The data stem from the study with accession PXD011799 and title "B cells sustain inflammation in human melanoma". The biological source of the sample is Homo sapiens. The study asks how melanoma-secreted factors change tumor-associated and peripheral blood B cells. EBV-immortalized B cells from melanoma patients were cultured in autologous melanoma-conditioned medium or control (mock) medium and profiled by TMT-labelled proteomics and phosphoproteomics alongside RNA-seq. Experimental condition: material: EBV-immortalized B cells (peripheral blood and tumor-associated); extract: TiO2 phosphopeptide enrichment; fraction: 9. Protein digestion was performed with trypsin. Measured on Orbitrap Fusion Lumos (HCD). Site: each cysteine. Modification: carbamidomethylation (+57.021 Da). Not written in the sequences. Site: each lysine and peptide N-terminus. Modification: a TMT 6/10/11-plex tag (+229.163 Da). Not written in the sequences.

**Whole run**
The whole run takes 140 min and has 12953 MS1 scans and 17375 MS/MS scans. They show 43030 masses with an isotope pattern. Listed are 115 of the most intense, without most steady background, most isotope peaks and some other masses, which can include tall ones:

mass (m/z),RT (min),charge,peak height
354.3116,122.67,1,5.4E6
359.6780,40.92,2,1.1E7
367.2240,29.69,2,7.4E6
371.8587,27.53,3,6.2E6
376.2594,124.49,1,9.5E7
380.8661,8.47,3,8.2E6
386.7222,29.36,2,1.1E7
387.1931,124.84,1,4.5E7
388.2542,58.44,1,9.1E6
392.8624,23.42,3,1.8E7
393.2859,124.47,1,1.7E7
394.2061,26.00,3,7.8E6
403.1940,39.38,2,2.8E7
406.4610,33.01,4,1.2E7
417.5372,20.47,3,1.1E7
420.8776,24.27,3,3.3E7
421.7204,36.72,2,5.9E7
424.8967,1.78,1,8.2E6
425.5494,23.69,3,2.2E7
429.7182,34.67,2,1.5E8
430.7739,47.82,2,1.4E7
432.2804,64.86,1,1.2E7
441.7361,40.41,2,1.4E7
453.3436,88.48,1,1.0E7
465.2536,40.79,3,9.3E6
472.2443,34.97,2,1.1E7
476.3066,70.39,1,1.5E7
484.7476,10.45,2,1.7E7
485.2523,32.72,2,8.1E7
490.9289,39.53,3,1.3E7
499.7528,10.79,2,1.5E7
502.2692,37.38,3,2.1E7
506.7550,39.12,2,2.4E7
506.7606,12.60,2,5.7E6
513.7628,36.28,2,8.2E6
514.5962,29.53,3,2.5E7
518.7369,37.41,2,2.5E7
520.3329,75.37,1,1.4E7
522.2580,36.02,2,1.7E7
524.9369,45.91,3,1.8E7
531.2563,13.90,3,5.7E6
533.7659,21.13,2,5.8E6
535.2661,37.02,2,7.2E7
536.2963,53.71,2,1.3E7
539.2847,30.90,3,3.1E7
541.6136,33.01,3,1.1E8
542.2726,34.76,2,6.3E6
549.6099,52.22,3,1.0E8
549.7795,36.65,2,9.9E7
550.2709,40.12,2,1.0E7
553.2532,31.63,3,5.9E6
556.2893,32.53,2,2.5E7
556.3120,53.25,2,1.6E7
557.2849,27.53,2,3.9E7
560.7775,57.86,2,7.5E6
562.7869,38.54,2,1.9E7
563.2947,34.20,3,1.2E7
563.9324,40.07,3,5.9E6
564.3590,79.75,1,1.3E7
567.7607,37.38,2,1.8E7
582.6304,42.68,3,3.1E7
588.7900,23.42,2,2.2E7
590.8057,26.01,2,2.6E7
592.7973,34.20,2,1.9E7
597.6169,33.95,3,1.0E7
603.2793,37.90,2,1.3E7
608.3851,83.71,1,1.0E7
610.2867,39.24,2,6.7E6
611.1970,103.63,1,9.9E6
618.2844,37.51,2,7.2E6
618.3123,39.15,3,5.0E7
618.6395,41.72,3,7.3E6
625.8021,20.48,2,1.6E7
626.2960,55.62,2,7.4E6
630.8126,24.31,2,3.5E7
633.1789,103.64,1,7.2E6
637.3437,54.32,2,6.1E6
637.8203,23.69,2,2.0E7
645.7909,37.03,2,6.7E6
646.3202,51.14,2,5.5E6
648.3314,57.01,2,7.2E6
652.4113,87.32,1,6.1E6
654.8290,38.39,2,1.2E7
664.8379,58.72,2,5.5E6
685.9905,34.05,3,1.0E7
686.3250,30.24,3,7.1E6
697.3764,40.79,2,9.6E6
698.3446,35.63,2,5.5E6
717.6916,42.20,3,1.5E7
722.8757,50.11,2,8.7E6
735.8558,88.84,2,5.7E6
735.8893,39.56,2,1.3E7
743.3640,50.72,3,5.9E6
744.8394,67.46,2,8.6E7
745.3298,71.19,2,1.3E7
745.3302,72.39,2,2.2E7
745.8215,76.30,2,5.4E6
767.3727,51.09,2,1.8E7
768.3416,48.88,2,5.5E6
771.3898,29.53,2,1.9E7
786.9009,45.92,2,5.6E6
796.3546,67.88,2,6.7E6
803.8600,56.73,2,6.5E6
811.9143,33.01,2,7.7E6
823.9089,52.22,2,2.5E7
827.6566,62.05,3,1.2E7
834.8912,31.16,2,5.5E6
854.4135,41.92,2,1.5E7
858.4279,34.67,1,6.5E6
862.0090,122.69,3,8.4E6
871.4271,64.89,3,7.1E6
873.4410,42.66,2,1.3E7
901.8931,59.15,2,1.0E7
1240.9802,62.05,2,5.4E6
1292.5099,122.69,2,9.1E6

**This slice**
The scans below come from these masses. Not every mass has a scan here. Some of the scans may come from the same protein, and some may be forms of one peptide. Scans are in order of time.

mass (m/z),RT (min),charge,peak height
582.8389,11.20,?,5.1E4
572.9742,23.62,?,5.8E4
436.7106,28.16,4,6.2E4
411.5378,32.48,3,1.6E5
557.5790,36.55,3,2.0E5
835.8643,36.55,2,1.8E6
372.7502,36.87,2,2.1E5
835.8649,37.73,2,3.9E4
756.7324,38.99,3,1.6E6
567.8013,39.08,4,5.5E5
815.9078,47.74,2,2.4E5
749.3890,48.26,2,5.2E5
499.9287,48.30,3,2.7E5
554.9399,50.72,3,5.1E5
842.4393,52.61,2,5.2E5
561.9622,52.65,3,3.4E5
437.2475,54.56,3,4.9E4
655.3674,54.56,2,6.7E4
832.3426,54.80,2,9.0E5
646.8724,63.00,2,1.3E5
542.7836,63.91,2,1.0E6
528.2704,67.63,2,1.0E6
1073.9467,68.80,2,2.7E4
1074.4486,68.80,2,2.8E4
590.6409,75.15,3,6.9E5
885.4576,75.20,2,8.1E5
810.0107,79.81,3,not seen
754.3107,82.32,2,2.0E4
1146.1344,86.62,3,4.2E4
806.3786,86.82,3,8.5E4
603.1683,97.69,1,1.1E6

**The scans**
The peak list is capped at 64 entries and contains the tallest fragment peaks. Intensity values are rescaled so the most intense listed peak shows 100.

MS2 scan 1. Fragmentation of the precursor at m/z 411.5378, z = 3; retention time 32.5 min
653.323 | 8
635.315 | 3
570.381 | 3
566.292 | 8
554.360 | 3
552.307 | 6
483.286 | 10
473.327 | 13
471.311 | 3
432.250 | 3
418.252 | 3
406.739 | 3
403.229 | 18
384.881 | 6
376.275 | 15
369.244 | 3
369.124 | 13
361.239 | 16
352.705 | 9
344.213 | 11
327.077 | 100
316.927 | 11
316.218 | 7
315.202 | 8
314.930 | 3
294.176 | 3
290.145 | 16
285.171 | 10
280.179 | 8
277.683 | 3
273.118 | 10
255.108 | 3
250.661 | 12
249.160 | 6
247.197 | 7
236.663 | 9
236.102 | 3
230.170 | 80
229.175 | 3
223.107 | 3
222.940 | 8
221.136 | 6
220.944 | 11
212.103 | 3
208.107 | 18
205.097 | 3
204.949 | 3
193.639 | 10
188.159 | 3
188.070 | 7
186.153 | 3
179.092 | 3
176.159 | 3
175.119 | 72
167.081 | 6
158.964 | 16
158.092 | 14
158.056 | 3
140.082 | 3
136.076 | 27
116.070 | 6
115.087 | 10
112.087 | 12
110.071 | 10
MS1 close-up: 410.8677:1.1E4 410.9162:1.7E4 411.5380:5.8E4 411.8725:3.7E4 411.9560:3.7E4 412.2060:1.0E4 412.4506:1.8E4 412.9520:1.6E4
Best hit: NRS(ph)YIDR
Posterior probability: 99%
Source protein: ATP-dependent DNA/RNA helicase DHX36 (DHX36, Q9H2U1)
Marked peaks: R-NH3 immonium = 112.087; Y immonium = 136.076; y1-NH3+ = 158.092; y1+ = 175.119; whole tag = 230.170; b2++ = 250.661; y2-NH3+ = 273.118; b3-H3PO4++ = 285.171; y2+ = 290.145; a1+ = 316.218; b1+ = 344.213; y3+ = 403.229; b2-NH3+ = 483.286; y4+ = 566.292; y5-H3PO4+ = 635.315

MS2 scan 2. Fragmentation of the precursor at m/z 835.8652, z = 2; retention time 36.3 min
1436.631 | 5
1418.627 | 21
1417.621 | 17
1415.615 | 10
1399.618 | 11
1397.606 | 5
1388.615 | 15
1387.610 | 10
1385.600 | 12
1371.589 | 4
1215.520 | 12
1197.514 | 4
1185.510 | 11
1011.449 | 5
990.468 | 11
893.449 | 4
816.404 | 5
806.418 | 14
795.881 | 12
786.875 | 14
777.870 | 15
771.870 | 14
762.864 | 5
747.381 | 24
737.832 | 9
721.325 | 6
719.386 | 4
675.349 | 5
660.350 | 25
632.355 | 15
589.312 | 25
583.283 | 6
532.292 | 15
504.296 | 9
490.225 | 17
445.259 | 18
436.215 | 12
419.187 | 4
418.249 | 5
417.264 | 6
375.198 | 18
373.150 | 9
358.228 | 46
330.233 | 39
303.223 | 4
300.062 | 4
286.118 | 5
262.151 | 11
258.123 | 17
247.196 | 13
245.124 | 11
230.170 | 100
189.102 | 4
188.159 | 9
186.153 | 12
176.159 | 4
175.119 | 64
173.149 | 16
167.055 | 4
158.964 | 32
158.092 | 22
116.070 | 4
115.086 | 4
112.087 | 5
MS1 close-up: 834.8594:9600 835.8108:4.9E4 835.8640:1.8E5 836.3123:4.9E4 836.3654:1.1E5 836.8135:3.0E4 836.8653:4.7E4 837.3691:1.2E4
Best hit: QSSGASS(ph)SSFSSSR
Posterior probability: 50%
Alternatives: QSSGASSSS(ph)FSSSR - 25%; QSSGASSS(ph)SFSSSR - 15%
Positional isomers that this scan does not fully resolve.
Source protein: ATP-dependent RNA helicase DDX3X (DDX3X, O00571)
Marked peaks (best match): R-NH3 immonium = 112.087; y1-NH3+ = 158.092; y1+ = 175.119; whole tag = 230.170; y2-NH3+ = 245.124; y2+ = 262.151; a1+ = 330.233; b1+ = 358.228; a2+ = 417.264; y4-NH3+ = 419.187; y4+ = 436.215; b2+ = 445.259; a3+ = 504.296; b3+ = 532.292; y5+ = 583.283; b4+ = 589.312; a5+ = 632.355; b5+ = 660.350; a6+ = 719.386; b6+ = 747.381; prec-H3PO4++ = 786.875; b7-H3PO4+ = 816.404; b9-H3PO4+ = 990.468; y13-H3PO4+ = 1215.520

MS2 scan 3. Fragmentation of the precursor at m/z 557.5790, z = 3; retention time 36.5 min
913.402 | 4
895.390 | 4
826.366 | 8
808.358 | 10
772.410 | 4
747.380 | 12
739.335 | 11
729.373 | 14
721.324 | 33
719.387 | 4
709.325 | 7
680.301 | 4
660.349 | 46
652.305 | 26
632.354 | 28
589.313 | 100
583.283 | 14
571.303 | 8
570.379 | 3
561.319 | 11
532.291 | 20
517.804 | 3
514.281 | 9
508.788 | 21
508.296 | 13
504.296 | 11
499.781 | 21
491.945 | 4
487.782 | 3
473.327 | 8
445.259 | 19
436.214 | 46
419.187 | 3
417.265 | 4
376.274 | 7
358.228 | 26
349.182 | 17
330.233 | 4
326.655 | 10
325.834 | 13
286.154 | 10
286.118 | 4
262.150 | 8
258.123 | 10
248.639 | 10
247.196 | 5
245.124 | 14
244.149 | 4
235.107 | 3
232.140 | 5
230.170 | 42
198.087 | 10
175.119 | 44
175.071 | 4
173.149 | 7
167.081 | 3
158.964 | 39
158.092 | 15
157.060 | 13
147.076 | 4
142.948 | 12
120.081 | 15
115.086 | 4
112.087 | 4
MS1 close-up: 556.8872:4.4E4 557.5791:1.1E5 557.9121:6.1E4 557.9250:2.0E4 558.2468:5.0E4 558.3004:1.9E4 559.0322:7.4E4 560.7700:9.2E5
Best hit: QSSGASSSS(ph)FSSSR
Posterior probability: 90%
Alternatives: QSSGASSS(ph)SFSSSR - 5%
Positional isomers that this scan does not fully resolve.
Source protein: ATP-dependent RNA helicase DDX3X (DDX3X, O00571)
Marked peaks (best match): R-NH3 immonium = 112.087; F immonium = 120.081; internal SS-CO = 147.076; internal SS-H2O = 157.060; y1-NH3+ = 158.092; internal SS = 175.071; y1+ = 175.119; whole tag = 230.170; internal FS = 235.107; y2-NH3+ = 245.124; y2+ = 262.150; y6-H3PO4++ = 326.655; a1+ = 330.233; y3+ = 349.182; b1+ = 358.228; a2+ = 417.265; y4-NH3+ = 419.187; y4+ = 436.214; b2+ = 445.259; a3+ = 504.296; b3-H2O+ = 514.281; b3+ = 532.291; a4+ = 561.319; b4-H2O+ = 571.303; y5+ = 583.283; b4+ = 589.313; a5+ = 632.354; y6-H3PO4+ = 652.305; b5+ = 660.349; a6+ = 719.387; b6-H2O+ = 729.373; y7-H3PO4+ = 739.335; b6+ = 747.380; y8-H3PO4+ = 826.366; y9-H3PO4+ = 913.402

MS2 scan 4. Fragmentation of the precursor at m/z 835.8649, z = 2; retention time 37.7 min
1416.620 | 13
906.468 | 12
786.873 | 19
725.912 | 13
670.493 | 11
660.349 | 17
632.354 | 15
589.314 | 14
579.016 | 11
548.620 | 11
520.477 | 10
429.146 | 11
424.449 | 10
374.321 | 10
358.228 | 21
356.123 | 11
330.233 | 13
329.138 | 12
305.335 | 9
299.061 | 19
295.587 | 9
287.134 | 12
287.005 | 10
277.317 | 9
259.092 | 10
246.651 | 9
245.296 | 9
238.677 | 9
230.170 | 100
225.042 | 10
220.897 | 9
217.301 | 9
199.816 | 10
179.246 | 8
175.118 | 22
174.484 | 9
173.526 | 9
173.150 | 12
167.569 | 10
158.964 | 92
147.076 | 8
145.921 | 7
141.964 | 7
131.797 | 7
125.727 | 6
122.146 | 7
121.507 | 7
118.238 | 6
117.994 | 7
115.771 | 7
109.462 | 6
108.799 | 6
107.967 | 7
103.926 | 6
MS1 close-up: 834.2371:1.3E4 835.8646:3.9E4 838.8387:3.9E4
Best hit: QSSGASSSSFSSS(ph)R
Posterior probability: 25%
Alternatives: QSSGASSSSFSS(ph)SR - 20%; QSSGASS(ph)SSFSSSR - 10%; QSSGAS(ph)SSSFSSSR - 10%; none of these - 35%
Positional isomers that this scan does not fully resolve.
Source protein: ATP-dependent RNA helicase DDX3X (DDX3X, O00571), if the peptide is right
Marked peaks (best match): y1+ = 175.118; whole tag = 230.170; a1+ = 330.233; b1+ = 358.228; y3+ = 429.146; b4+ = 589.314; a5+ = 632.354; b5+ = 660.349; prec-H3PO4++ = 786.873

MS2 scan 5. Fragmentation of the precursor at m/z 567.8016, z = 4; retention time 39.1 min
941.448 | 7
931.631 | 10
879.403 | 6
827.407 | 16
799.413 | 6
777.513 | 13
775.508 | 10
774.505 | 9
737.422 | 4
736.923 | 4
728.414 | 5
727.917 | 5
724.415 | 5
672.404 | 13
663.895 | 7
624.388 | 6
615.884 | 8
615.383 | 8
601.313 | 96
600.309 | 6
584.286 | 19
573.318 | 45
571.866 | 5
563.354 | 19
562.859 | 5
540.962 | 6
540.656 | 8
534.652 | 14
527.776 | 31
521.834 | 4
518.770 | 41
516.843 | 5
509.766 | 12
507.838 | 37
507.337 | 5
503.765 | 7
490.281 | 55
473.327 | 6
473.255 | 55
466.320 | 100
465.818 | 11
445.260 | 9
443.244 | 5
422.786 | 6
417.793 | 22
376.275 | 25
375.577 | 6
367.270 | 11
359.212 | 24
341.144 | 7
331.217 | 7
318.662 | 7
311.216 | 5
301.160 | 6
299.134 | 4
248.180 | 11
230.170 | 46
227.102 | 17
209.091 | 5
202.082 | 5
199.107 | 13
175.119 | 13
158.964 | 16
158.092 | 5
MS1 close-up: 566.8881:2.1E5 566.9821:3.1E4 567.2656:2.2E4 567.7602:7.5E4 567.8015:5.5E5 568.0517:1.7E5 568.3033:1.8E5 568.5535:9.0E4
Best hit: ENQPENSQT(ph)PTKK
Posterior probability: 90%
Alternatives: ENQPENS(ph)QTPTKK - 10%
Positional isomers that this scan does not fully resolve.
Source protein: Cell division cycle protein 20 homolog (CDC20, Q12834)
Marked peaks (best match): internal PT = 199.107; internal NS = 202.082; internal PE-H2O = 209.091; internal PE = 227.102; whole tag = 230.170; y4+++ = 311.216; a1+ = 331.217; internal PEN = 341.144; b1+ = 359.212; y2++ = 367.270; y1+ = 376.275; y3++ = 417.793; a2+ = 445.260; y4++ = 466.320; b2+ = 473.255; y5-H3PO4++ = 507.838; y6-H3PO4++ = 571.866; a3+ = 573.318; b3-NH3+ = 584.286; b3+ = 601.313; y7-H3PO4++ = 615.383; y7-H3PO4++ isotope = 615.884; y8-H3PO4++ = 672.404; y9-H3PO4++ = 736.923; y9-H3PO4++ isotope = 737.422; a5+ = 799.413; b5+ = 827.407; y4+ = 931.631; b6+ = 941.448

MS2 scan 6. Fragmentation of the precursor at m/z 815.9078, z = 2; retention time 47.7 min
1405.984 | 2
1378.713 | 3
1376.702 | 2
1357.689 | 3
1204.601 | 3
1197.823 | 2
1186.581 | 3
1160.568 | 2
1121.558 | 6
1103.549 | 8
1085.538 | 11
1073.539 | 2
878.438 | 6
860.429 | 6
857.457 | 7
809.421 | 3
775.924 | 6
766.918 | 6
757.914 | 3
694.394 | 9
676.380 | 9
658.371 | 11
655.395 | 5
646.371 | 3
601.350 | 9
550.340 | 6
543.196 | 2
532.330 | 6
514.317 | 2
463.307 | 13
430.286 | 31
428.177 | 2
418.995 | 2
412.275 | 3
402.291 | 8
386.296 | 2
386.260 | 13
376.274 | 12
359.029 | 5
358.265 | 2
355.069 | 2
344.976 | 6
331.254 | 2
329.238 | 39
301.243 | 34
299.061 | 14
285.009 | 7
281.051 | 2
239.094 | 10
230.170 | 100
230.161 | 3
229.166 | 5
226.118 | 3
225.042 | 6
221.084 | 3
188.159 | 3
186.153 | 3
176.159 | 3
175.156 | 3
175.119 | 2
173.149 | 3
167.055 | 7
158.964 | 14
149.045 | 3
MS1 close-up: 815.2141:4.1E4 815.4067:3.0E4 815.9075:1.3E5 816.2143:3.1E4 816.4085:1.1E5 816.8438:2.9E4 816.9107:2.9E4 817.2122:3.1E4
Best hit: VTPQS(ph)DGSSSK
Posterior probability: 85%
Alternatives: VTPQSDGS(ph)SSK - 10%
Positional isomers that this scan does not fully resolve.
Source protein: Heat shock 70 kDa protein 4 (HSPA4, P34932)
Marked peaks (best match): whole tag = 230.170; a1+ = 301.243; b1+ = 329.238; y1-H2O+ = 358.265; y1+ = 376.274; a2+ = 402.291; b2-H2O+ = 412.275; b2+ = 430.286; y2+ = 463.307; y3-H2O+ = 532.330; y3+ = 550.340; b4+ = 655.395; y5-H2O+ = 676.380; y5+ = 694.394; prec-H3PO4++ = 766.918; y6+ = 809.421; y7-H3PO4+ = 878.438; y9-H3PO4+ = 1103.549; y10-H3PO4+ = 1204.601

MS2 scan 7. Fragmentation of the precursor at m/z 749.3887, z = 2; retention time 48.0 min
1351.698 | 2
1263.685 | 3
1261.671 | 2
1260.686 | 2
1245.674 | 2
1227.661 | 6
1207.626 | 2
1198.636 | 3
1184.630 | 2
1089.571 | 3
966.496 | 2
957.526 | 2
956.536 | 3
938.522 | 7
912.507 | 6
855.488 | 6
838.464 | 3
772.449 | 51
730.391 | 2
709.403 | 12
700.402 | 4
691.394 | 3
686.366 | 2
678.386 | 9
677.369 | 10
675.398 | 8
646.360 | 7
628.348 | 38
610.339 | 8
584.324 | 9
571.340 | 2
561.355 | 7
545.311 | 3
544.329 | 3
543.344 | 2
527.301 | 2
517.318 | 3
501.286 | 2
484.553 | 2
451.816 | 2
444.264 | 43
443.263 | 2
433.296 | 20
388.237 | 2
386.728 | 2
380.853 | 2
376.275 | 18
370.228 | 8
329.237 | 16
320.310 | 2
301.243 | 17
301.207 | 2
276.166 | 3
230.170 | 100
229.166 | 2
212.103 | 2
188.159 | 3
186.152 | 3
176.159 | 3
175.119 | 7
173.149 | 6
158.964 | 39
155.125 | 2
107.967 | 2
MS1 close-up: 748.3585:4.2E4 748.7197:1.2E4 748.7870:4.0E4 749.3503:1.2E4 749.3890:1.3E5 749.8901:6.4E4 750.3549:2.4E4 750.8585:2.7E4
Best hit: VDTT(ph)PNQGK
Posterior probability: 99%
Source protein: Ribosome-binding protein 1 (RRBP1, Q9P2E9)
Marked peaks: internal PN = 212.103; whole tag = 230.170; a1+ = 301.243; b1+ = 329.237; y1+ = 376.275; y5++ = 386.728; y2+ = 433.296; b2+ = 444.264; a3+ = 517.318; b3-H2O+ = 527.301; y3-H2O+ = 543.344; y3-NH3+ = 544.329; b3+ = 545.311; y3+ = 561.355; b4-H3PO4+ = 628.348; y4+ = 675.398; prec-H3PO4++ = 700.402; y5+ = 772.449; y6-H3PO4+ = 855.488; y7-H3PO4+ = 956.536

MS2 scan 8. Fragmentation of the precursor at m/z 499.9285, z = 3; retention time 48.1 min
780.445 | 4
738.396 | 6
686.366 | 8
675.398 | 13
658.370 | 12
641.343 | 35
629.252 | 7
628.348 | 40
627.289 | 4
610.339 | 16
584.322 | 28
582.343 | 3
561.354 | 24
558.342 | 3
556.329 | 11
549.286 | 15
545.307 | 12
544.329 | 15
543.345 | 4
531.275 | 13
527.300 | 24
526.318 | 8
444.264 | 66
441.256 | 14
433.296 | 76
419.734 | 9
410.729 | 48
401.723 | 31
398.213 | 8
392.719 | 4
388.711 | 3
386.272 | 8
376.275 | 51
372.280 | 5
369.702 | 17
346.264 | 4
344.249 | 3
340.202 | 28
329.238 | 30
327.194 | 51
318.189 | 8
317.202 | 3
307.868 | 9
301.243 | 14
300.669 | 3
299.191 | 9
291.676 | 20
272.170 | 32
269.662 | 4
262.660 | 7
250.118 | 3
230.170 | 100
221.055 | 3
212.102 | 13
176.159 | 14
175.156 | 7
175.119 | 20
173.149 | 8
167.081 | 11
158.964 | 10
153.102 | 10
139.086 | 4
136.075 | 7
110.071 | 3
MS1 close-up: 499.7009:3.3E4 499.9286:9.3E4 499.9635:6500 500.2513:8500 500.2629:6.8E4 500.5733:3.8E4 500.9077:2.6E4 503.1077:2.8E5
The same neutral mass as scan 7, in a different charge state and at about the same time. Recurring here: scan 7's b1+, b2+, b3+, y1+, y2+, y3+ and y4+.
Best hit: VDTT(ph)PNQGK
Posterior probability: 95%
Source protein: Ribosome-binding protein 1 (RRBP1, Q9P2E9)
Marked peaks: whole tag = 230.170; a1+ = 301.243; b1+ = 329.238; y1+ = 376.275; y2+ = 433.296; b2+ = 444.264; b3-H2O+ = 527.300; y3-H2O+ = 543.345; y3-NH3+ = 544.329; b3+ = 545.307; y3+ = 561.354; b4-H3PO4+ = 628.348; y4-NH3+ = 658.370; y4+ = 675.398

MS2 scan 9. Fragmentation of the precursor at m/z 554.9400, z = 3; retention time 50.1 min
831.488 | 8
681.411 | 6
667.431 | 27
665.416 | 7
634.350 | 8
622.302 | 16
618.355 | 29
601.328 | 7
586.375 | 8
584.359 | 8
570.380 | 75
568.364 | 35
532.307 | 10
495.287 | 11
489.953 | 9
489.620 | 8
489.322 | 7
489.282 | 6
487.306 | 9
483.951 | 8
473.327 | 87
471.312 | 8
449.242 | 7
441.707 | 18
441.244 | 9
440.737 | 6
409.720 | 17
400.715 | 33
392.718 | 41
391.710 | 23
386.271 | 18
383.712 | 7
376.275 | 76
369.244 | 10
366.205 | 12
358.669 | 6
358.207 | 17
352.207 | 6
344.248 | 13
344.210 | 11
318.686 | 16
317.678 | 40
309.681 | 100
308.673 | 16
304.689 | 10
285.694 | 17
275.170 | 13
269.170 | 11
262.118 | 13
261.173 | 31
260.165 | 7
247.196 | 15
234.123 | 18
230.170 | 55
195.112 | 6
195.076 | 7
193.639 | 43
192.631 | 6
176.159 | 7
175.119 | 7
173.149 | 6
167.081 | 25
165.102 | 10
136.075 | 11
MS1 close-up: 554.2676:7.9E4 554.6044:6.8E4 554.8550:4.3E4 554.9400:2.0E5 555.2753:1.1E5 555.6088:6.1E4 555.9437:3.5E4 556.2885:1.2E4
Best hit: unknown

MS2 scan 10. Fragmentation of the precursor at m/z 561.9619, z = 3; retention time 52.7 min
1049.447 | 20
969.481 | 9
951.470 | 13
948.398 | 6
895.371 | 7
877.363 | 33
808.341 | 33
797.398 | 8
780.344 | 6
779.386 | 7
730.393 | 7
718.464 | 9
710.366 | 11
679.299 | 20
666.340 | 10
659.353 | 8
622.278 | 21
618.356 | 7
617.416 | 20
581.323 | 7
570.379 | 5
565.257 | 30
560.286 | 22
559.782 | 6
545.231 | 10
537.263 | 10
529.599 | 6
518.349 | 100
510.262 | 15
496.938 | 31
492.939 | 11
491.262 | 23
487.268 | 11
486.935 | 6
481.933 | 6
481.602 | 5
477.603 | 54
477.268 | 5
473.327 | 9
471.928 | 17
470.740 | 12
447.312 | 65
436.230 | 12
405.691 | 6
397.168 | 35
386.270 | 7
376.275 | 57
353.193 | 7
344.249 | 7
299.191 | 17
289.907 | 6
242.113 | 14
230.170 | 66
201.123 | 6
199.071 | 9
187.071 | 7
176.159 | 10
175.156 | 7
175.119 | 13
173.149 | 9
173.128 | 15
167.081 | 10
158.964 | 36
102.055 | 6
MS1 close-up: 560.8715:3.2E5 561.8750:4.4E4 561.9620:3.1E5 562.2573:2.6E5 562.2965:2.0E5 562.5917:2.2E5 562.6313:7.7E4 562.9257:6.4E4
Best hit: S(ph)PAGGESATVAAK
Posterior probability: 99%
Source protein: N-alpha-acetyltransferase 30 (NAA30, Q147X3)
Marked peaks: E immonium = 102.055; internal TV-CO = 173.128; internal GE = 187.071; internal TV = 201.123; whole tag = 230.170; y1+ = 376.275; b1+ = 397.168; y2+ = 447.312; y3+ = 518.349; a3+ = 537.263; b3+ = 565.257; b5-H3PO4+ = 581.323; y4+ = 617.416; b4+ = 622.278; b5+ = 679.299; b6-H3PO4+ = 710.366; y5+ = 718.464; a6+ = 780.344; b7-H3PO4+ = 797.398; b6+ = 808.341; b7-H2O+ = 877.363; b7+ = 895.371; b8-H2O+ = 948.398; b9-H3PO4+ = 969.481; b9-H2O+ = 1049.447

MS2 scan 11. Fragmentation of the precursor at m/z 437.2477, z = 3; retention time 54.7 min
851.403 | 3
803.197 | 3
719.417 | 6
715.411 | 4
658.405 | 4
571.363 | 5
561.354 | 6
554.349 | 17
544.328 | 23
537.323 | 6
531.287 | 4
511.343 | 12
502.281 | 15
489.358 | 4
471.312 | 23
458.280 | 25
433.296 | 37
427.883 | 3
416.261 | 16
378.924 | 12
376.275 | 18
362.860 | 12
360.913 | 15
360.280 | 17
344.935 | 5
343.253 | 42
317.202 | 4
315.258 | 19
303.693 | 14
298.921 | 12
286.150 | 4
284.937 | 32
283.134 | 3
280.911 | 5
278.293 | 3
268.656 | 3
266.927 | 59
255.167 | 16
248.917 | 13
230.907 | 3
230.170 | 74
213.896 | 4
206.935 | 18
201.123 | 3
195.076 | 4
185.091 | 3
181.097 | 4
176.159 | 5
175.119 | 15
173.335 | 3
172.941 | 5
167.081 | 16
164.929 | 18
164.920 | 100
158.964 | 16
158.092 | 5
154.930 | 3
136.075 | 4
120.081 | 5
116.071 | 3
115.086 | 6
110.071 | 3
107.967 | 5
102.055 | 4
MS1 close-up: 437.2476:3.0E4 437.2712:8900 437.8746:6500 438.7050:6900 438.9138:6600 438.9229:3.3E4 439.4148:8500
Best hit: LQT(ph)PQGK
Posterior probability: 99%
Source protein: Disintegrin and metalloproteinase domain-containing protein 19 (ADAM19, Q9H013)
Marked peaks: whole tag = 230.170; a1+ = 315.258; b1+ = 343.253; y1+ = 376.275; y2+ = 433.296; b2+ = 471.312; y3-NH3+ = 544.328; b3-H3PO4+ = 554.349; y3+ = 561.354; y4+ = 658.405

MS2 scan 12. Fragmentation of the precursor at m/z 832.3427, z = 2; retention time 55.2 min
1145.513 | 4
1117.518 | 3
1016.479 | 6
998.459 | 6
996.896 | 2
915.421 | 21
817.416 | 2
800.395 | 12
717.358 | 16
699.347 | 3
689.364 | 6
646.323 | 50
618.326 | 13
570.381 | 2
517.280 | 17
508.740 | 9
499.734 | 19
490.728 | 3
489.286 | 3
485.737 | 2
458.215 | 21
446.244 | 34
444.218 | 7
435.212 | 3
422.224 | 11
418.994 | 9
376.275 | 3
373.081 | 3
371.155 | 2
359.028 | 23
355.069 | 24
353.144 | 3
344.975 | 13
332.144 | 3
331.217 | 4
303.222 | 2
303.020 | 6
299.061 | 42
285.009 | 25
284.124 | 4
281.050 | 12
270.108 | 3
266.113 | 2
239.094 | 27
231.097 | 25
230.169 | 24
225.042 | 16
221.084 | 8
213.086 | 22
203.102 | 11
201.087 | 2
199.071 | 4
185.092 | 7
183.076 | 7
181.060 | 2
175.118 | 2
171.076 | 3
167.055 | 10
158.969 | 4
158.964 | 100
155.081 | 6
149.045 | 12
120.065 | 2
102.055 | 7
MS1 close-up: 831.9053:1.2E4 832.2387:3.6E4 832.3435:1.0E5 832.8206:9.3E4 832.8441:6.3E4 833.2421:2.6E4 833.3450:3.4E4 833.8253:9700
Best hit: TDAEAT(ph)DTEATET
Posterior probability: 95%
Source protein: Small ribosomal subunit protein bS16m (MRPS16, Q9Y3D3)
Marked peaks: y1-H2O+ = 102.055; y1+ = 120.065; whole tag = 230.169; y2-H2O+ = 231.097; a1+ = 303.222; b1+ = 331.217; y3-H2O+ = 332.144; b2+ = 446.244; a3+ = 489.286; b3+ = 517.280; a4+ = 618.326; b4+ = 646.323; a5+ = 689.364; b5-H2O+ = 699.347; b5+ = 717.358; b6-H3PO4+ = 800.395; b7-H3PO4+ = 915.421; b8-H3PO4+ = 1016.479; b9-H3PO4+ = 1145.513

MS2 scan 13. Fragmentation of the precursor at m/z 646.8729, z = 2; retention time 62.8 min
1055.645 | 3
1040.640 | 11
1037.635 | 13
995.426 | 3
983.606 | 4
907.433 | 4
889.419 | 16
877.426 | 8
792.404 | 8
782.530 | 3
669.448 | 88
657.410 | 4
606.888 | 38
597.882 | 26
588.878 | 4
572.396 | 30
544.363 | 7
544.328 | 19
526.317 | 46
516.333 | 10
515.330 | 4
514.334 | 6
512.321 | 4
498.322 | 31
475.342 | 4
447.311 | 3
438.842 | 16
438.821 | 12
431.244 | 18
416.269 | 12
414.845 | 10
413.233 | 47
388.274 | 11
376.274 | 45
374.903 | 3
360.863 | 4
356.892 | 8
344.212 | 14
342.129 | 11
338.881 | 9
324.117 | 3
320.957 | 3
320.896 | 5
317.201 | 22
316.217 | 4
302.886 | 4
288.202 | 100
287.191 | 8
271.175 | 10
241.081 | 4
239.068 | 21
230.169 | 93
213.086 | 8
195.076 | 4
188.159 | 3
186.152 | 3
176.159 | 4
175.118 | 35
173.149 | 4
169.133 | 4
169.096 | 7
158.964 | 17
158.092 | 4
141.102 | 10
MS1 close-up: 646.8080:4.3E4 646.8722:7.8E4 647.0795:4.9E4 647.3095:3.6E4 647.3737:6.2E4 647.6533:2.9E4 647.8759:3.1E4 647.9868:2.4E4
Best hit: GGS(ph)LPPVK
Posterior probability: 99%
Source protein: Metastasis-associated protein MTA1 (MTA1, Q13330)
Marked peaks: whole tag = 230.169; b1+ = 287.191; a2+ = 316.217; b2+ = 344.212; y1+ = 376.274; b3-H3PO4+ = 413.233; y2+ = 475.342; b4-H3PO4+ = 526.317; y3+ = 572.396; prec-H3PO4++ = 597.882; y4+ = 669.448; y5+ = 782.530

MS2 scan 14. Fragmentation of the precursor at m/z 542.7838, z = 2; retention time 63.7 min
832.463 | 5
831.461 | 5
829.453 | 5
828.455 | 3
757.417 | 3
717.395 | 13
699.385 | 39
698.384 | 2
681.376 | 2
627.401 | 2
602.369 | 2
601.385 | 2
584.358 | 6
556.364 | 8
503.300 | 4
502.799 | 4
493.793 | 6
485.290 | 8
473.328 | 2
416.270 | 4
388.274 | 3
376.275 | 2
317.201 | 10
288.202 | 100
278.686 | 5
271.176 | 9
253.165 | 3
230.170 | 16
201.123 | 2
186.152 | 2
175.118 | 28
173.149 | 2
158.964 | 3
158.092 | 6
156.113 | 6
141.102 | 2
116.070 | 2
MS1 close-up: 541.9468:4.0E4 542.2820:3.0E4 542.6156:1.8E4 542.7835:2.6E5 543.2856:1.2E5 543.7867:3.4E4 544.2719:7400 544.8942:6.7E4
Best hit: SVS(ph)VDIR
Posterior probability: 99%
Source protein: Ankyrin repeat domain-containing protein 11 (ANKRD11, Q6UB99)
Marked peaks: y1-NH3+ = 158.092; y1+ = 175.118; whole tag = 230.170; y2-NH3+ = 271.176; y2+ = 288.202; b1+ = 317.201; a2+ = 388.274; b2+ = 416.270; b3-H3PO4+ = 485.290; prec-H3PO4++ = 493.793; b4-H3PO4+ = 584.358; b5-H3PO4+ = 699.385

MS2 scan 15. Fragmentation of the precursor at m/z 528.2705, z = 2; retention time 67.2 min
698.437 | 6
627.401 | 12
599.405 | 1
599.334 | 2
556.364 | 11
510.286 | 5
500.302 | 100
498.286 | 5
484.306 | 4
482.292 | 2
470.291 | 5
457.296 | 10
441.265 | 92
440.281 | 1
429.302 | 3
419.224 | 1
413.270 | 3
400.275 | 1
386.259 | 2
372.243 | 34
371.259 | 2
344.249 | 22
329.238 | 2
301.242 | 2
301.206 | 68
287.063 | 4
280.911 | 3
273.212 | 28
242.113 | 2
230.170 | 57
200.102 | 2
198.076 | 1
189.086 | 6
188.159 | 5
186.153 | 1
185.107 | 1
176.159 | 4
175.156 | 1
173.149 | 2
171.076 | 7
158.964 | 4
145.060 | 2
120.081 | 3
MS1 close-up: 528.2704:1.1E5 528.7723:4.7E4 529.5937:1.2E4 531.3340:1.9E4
Best hit: VGAVAAAT(ph)S
Posterior probability: 80%
Alternatives: VGAVAAATS(ph) - 5%
Positional isomers that this scan does not fully resolve.
Source protein: Polyadenylate-binding protein 4 (PABPC4, Q13310)
Marked peaks (best match): y2-H3PO4+ = 189.086; whole tag = 230.170; y2+ = 287.063; a1+ = 301.242; b1+ = 329.238; b2+ = 386.259; a3+ = 429.302; b3+ = 457.296; b4+ = 556.364; a5+ = 599.405; b5+ = 627.401; b6+ = 698.437

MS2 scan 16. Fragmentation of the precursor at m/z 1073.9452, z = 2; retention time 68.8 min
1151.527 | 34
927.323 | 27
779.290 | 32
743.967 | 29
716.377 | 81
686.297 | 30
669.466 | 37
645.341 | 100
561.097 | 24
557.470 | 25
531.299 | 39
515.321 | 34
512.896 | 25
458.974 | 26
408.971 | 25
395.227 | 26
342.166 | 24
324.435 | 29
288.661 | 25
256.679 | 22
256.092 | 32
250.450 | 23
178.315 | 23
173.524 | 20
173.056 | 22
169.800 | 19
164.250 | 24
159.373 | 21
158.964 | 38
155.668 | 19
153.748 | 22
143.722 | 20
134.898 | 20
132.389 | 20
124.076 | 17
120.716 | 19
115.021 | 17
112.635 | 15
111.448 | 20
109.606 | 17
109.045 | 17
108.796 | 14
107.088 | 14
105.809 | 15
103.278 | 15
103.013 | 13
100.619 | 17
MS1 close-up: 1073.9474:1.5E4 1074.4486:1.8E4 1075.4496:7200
Best hit: TAENATSGET(ph)LEENEAGD
Posterior probability: 35%
Alternatives: TAENATS(ph)GETLEENEAGD - 15%; TAENAT(ph)SGETLEENEAGD - 5%; none of these - 45%
Positional isomers that this scan does not fully resolve.
Source protein: Proliferation-associated protein 2G4 (PA2G4, Q9UQ80), if the peptide is right
Marked peaks (best match): y2-H2O+ = 173.056; b3+ = 531.299; b4+ = 645.341; b5+ = 716.377

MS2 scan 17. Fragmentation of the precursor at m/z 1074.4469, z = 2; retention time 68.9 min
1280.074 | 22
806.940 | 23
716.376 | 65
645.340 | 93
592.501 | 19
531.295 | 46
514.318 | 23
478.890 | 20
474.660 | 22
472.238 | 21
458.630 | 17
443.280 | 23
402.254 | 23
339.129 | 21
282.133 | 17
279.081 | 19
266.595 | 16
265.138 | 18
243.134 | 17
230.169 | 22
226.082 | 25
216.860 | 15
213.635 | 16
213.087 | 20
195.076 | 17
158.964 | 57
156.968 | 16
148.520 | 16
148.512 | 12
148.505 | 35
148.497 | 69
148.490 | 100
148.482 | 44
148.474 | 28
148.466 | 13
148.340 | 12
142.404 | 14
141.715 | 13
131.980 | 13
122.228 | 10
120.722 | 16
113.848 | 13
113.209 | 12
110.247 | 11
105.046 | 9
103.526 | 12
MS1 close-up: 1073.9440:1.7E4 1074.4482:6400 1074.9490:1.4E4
Best hit: TAENATS(ph)GETLEENEAGD isolated at M+1
Posterior probability: 30%
Alternatives: TAENAT(ph)SGETLEENEAGD isolated at M+1 - 15%; TAENATSGET(ph)LEENEAGD isolated at M+1 - 15%; none of these - 40%
Positional isomers that this scan does not fully resolve.
Source protein: Proliferation-associated protein 2G4 (PA2G4, Q9UQ80), if the peptide is right
Marked peaks (best match): whole tag = 230.169; b2+ = 402.254; b3+ = 531.295; b4+ = 645.340; b5+ = 716.376

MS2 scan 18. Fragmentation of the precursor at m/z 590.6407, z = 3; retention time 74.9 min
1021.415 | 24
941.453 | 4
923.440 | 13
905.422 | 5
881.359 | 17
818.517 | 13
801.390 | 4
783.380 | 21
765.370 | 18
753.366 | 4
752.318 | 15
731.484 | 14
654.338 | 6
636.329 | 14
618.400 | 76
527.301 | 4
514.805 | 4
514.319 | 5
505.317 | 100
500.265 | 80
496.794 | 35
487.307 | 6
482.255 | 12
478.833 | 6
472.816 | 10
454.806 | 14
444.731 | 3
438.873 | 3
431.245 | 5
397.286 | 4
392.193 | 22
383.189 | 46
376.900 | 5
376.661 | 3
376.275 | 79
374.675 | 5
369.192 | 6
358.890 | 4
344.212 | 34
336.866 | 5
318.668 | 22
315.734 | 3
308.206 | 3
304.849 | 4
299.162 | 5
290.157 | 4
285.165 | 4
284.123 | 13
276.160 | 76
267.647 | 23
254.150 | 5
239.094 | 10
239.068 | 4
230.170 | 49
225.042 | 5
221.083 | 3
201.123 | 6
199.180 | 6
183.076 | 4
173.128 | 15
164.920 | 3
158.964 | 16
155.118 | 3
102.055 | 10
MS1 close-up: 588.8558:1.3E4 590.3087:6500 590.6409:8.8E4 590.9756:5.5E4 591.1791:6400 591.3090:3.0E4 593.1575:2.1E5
Best hit: NSS(ph)PGEASLLEK
Posterior probability: 98%
Source protein: Nucleolar protein 8 (NOL8, Q76FK4)
Marked peaks: E immonium = 102.055; internal SL-CO = 173.128; internal SL = 201.123; whole tag = 230.170; internal PGE = 284.123; b1+ = 344.212; y1+ = 376.275; b2+ = 431.245; y2-H2O+ = 487.307; b3-H3PO4+ = 500.265; y2+ = 505.317; y3+ = 618.400; b5-H3PO4+ = 654.338; y4+ = 731.484; b5+ = 752.318; b6-H3PO4+ = 783.380; y5+ = 818.517; b6+ = 881.359; b8-H3PO4+ = 941.453; b8-H2O+ = 1021.415

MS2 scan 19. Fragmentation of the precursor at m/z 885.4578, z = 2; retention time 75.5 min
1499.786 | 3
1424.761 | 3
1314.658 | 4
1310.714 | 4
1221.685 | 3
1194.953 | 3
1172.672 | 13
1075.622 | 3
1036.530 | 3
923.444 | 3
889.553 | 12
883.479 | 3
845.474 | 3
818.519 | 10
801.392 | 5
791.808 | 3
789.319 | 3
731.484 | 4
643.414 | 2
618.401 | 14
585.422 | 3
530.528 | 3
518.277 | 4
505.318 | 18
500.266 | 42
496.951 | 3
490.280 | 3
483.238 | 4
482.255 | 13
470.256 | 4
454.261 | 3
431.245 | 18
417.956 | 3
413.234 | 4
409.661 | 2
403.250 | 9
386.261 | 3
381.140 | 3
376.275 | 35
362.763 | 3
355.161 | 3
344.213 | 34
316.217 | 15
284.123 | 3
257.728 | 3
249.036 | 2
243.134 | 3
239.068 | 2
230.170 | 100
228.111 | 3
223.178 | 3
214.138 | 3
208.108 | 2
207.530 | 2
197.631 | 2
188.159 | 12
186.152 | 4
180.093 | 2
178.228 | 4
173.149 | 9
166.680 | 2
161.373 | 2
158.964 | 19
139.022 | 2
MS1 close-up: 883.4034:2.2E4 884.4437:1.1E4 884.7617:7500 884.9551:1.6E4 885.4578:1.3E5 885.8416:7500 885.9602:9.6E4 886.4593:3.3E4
The same neutral mass as scan 18, at another charge. Shared peaks include that scan's b1+, b2+, y1+, y2+, y3+, y4+ and y5+.
Best hit: NSS(ph)PGEASLLEK
Posterior probability: 99%
Source protein: Nucleolar protein 8 (NOL8, Q76FK4)
Marked peaks: whole tag = 230.170; internal LE = 243.134; internal PGE = 284.123; a1+ = 316.217; b1+ = 344.213; internal PGEA = 355.161; y1+ = 376.275; a2+ = 403.250; b2-H2O+ = 413.234; b2+ = 431.245; b3-H3PO4+ = 500.266; y2+ = 505.318; y3+ = 618.401; y4+ = 731.484; y5+ = 818.519; y6+ = 889.553; y8+ = 1075.622; y9+ = 1172.672

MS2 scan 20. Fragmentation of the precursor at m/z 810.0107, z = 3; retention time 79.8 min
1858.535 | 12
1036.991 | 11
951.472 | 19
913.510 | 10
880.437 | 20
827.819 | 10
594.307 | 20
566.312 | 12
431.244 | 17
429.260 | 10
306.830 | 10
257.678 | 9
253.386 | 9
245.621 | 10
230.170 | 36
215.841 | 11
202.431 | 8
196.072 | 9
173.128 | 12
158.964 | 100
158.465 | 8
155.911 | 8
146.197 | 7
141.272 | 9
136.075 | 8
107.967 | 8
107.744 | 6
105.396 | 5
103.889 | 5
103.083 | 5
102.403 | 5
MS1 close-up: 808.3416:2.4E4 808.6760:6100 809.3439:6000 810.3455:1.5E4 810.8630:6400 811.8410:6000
Best hit: GGSYSQAACSDSAQGSDVS(ph)LTA
Posterior probability: 15%
Alternatives: GGSYSQAACSDSAQGS(ph)DVSLTA - 10%; GGSYSQAACSDS(ph)AQGSDVSLTA - 10%; GGSYSQAACS(ph)DSAQGSDVSLTA - 10%; none of these - 55%
Positional isomers that this scan does not fully resolve.
Source protein: HLA class I histocompatibility antigen, B alpha chain (HLA-B, P01889), if the peptide is right
Marked peaks (best match): Y immonium = 136.075; whole tag = 230.170; b3+ = 431.244; a4+ = 566.312; b4+ = 594.307; b7+ = 880.437; b8+ = 951.472

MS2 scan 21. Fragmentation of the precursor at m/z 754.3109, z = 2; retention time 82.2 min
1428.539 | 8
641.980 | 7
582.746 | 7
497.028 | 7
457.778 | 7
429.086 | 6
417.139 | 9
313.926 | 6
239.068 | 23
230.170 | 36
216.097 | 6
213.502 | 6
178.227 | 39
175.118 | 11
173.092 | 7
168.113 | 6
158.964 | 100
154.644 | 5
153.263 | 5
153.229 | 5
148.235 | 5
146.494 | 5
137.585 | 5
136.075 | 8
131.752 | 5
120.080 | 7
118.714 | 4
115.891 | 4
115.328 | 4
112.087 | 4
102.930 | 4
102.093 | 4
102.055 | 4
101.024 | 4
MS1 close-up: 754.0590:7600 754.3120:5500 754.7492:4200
Best hit: unknown

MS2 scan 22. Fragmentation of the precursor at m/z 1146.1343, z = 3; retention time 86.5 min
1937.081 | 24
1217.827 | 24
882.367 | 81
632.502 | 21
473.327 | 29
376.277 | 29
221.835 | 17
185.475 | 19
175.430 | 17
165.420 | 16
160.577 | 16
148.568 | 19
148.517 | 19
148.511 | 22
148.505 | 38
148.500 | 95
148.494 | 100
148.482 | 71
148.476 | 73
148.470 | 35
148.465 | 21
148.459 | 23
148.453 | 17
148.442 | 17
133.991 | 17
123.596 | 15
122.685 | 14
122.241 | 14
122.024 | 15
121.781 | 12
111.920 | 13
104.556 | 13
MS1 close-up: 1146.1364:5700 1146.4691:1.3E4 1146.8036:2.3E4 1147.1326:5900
Best hit: DGDSYDPYDFS(ph)DTEEEM(ox)PQVHT(ph)PK
Posterior probability: 25%
Alternatives: DGDSYDPY(ph)DFSDTEEEM(ox)PQVHT(ph)PK - 20%; DGDSYDPYDFSDT(ph)EEEM(ox)PQVHT(ph)PK - 10%; none of these - 45%
Positional isomers that this scan does not fully resolve.
Source protein: DNA replication licensing factor MCM3 (MCM3, P25205), if the peptide is right
Marked peaks (best match): y1+ = 376.277; y2+ = 473.327; b6+ = 882.367

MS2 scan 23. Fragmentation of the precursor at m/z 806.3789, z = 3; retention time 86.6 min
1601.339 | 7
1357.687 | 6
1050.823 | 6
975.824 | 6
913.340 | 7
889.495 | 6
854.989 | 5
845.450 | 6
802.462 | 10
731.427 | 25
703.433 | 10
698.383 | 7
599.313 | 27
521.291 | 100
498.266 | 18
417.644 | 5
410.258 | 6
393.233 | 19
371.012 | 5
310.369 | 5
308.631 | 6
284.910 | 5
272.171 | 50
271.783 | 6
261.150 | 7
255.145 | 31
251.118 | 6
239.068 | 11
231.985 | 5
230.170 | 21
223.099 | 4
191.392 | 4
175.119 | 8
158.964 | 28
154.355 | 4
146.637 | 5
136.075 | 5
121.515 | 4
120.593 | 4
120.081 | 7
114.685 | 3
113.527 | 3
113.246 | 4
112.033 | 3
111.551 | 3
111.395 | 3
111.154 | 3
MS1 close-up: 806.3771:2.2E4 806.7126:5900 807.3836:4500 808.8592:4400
Best hit: YQPLASTAS(ph)DNDFVTPEPR
Posterior probability: 70%
Alternatives: YQPLAST(ph)ASDNDFVTPEPR - 30%
Positional isomers that this scan does not fully resolve.
Source protein: Condensin complex subunit 1 (NCAPD2, Q15021)
Marked peaks (best match): F immonium = 120.081; Y immonium = 136.075; y1+ = 175.119; whole tag = 230.170; y2-NH3+ = 255.145; y2+ = 272.171; b1+ = 393.233; y4+ = 498.266; b2+ = 521.291; y5+ = 599.313; y6+ = 698.383; a4+ = 703.433; b4+ = 731.427; b5+ = 802.462; y7+ = 845.450; b6+ = 889.495

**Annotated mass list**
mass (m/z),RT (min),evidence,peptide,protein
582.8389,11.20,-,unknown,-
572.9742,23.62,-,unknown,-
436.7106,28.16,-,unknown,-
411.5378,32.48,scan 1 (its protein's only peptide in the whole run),NRS(ph)YIDR,DHX36 (rests on one peptide)
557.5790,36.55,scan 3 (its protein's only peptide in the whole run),QSSGASSSS(ph)FSSSR (site uncertain),DDX3X (rests on one peptide)
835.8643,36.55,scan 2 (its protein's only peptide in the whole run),QSSGASS(ph)SSFSSSR (site uncertain),DDX3X (rests on one peptide)
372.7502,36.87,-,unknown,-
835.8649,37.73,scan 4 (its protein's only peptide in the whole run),QSSGASSSSFSSS(ph)R (only a guess),"DDX3X, if the peptide is right (rests on one peptide)"
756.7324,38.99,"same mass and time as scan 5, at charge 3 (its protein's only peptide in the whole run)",ENQPENSQT(ph)PTKK (site uncertain),CDC20 (rests on one peptide)
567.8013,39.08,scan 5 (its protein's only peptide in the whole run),ENQPENSQT(ph)PTKK (site uncertain),CDC20 (rests on one peptide)
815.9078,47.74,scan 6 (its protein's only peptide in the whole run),VTPQS(ph)DGSSSK (site uncertain),HSPA4 (rests on one peptide)
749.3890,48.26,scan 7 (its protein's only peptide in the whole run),VDTT(ph)PNQGK,RRBP1 (rests on one peptide)
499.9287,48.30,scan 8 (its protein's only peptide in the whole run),VDTT(ph)PNQGK,RRBP1 (rests on one peptide)
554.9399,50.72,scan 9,unknown,-
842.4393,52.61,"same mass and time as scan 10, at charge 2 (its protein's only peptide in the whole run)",S(ph)PAGGESATVAAK,NAA30 (rests on one peptide)
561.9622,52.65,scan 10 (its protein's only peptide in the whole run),S(ph)PAGGESATVAAK,NAA30 (rests on one peptide)
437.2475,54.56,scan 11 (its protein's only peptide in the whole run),LQT(ph)PQGK,ADAM19 (rests on one peptide)
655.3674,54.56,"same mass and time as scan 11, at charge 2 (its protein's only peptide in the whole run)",LQT(ph)PQGK,ADAM19 (rests on one peptide)
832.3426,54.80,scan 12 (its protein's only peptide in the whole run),TDAEAT(ph)DTEATET,MRPS16 (rests on one peptide)
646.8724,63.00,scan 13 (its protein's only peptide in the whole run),GGS(ph)LPPVK,MTA1 (rests on one peptide)
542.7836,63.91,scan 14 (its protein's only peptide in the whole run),SVS(ph)VDIR,ANKRD11 (rests on one peptide)
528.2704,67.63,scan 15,VGAVAAAT(ph)S (site uncertain),PABPC4
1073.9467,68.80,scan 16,TAENATSGET(ph)LEENEAGD (only a guess),"PA2G4, if the peptide is right"
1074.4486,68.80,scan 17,TAENATS(ph)GETLEENEAGD isolated at M+1 (only a guess),"PA2G4, if the peptide is right"
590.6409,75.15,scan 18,NSS(ph)PGEASLLEK,NOL8
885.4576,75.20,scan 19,NSS(ph)PGEASLLEK,NOL8
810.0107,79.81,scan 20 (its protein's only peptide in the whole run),GGSYSQAACSDSAQGSDVS(ph)LTA (only a guess),"HLA-B, if the peptide is right (rests on one peptide)"
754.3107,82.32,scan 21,unknown,-
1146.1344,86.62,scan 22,DGDSYDPYDFS(ph)DTEEEM(ox)PQVHT(ph)PK (only a guess),"MCM3, if the peptide is right"
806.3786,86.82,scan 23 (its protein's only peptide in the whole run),YQPLASTAS(ph)DNDFVTPEPR (site uncertain),NCAPD2 (rests on one peptide)
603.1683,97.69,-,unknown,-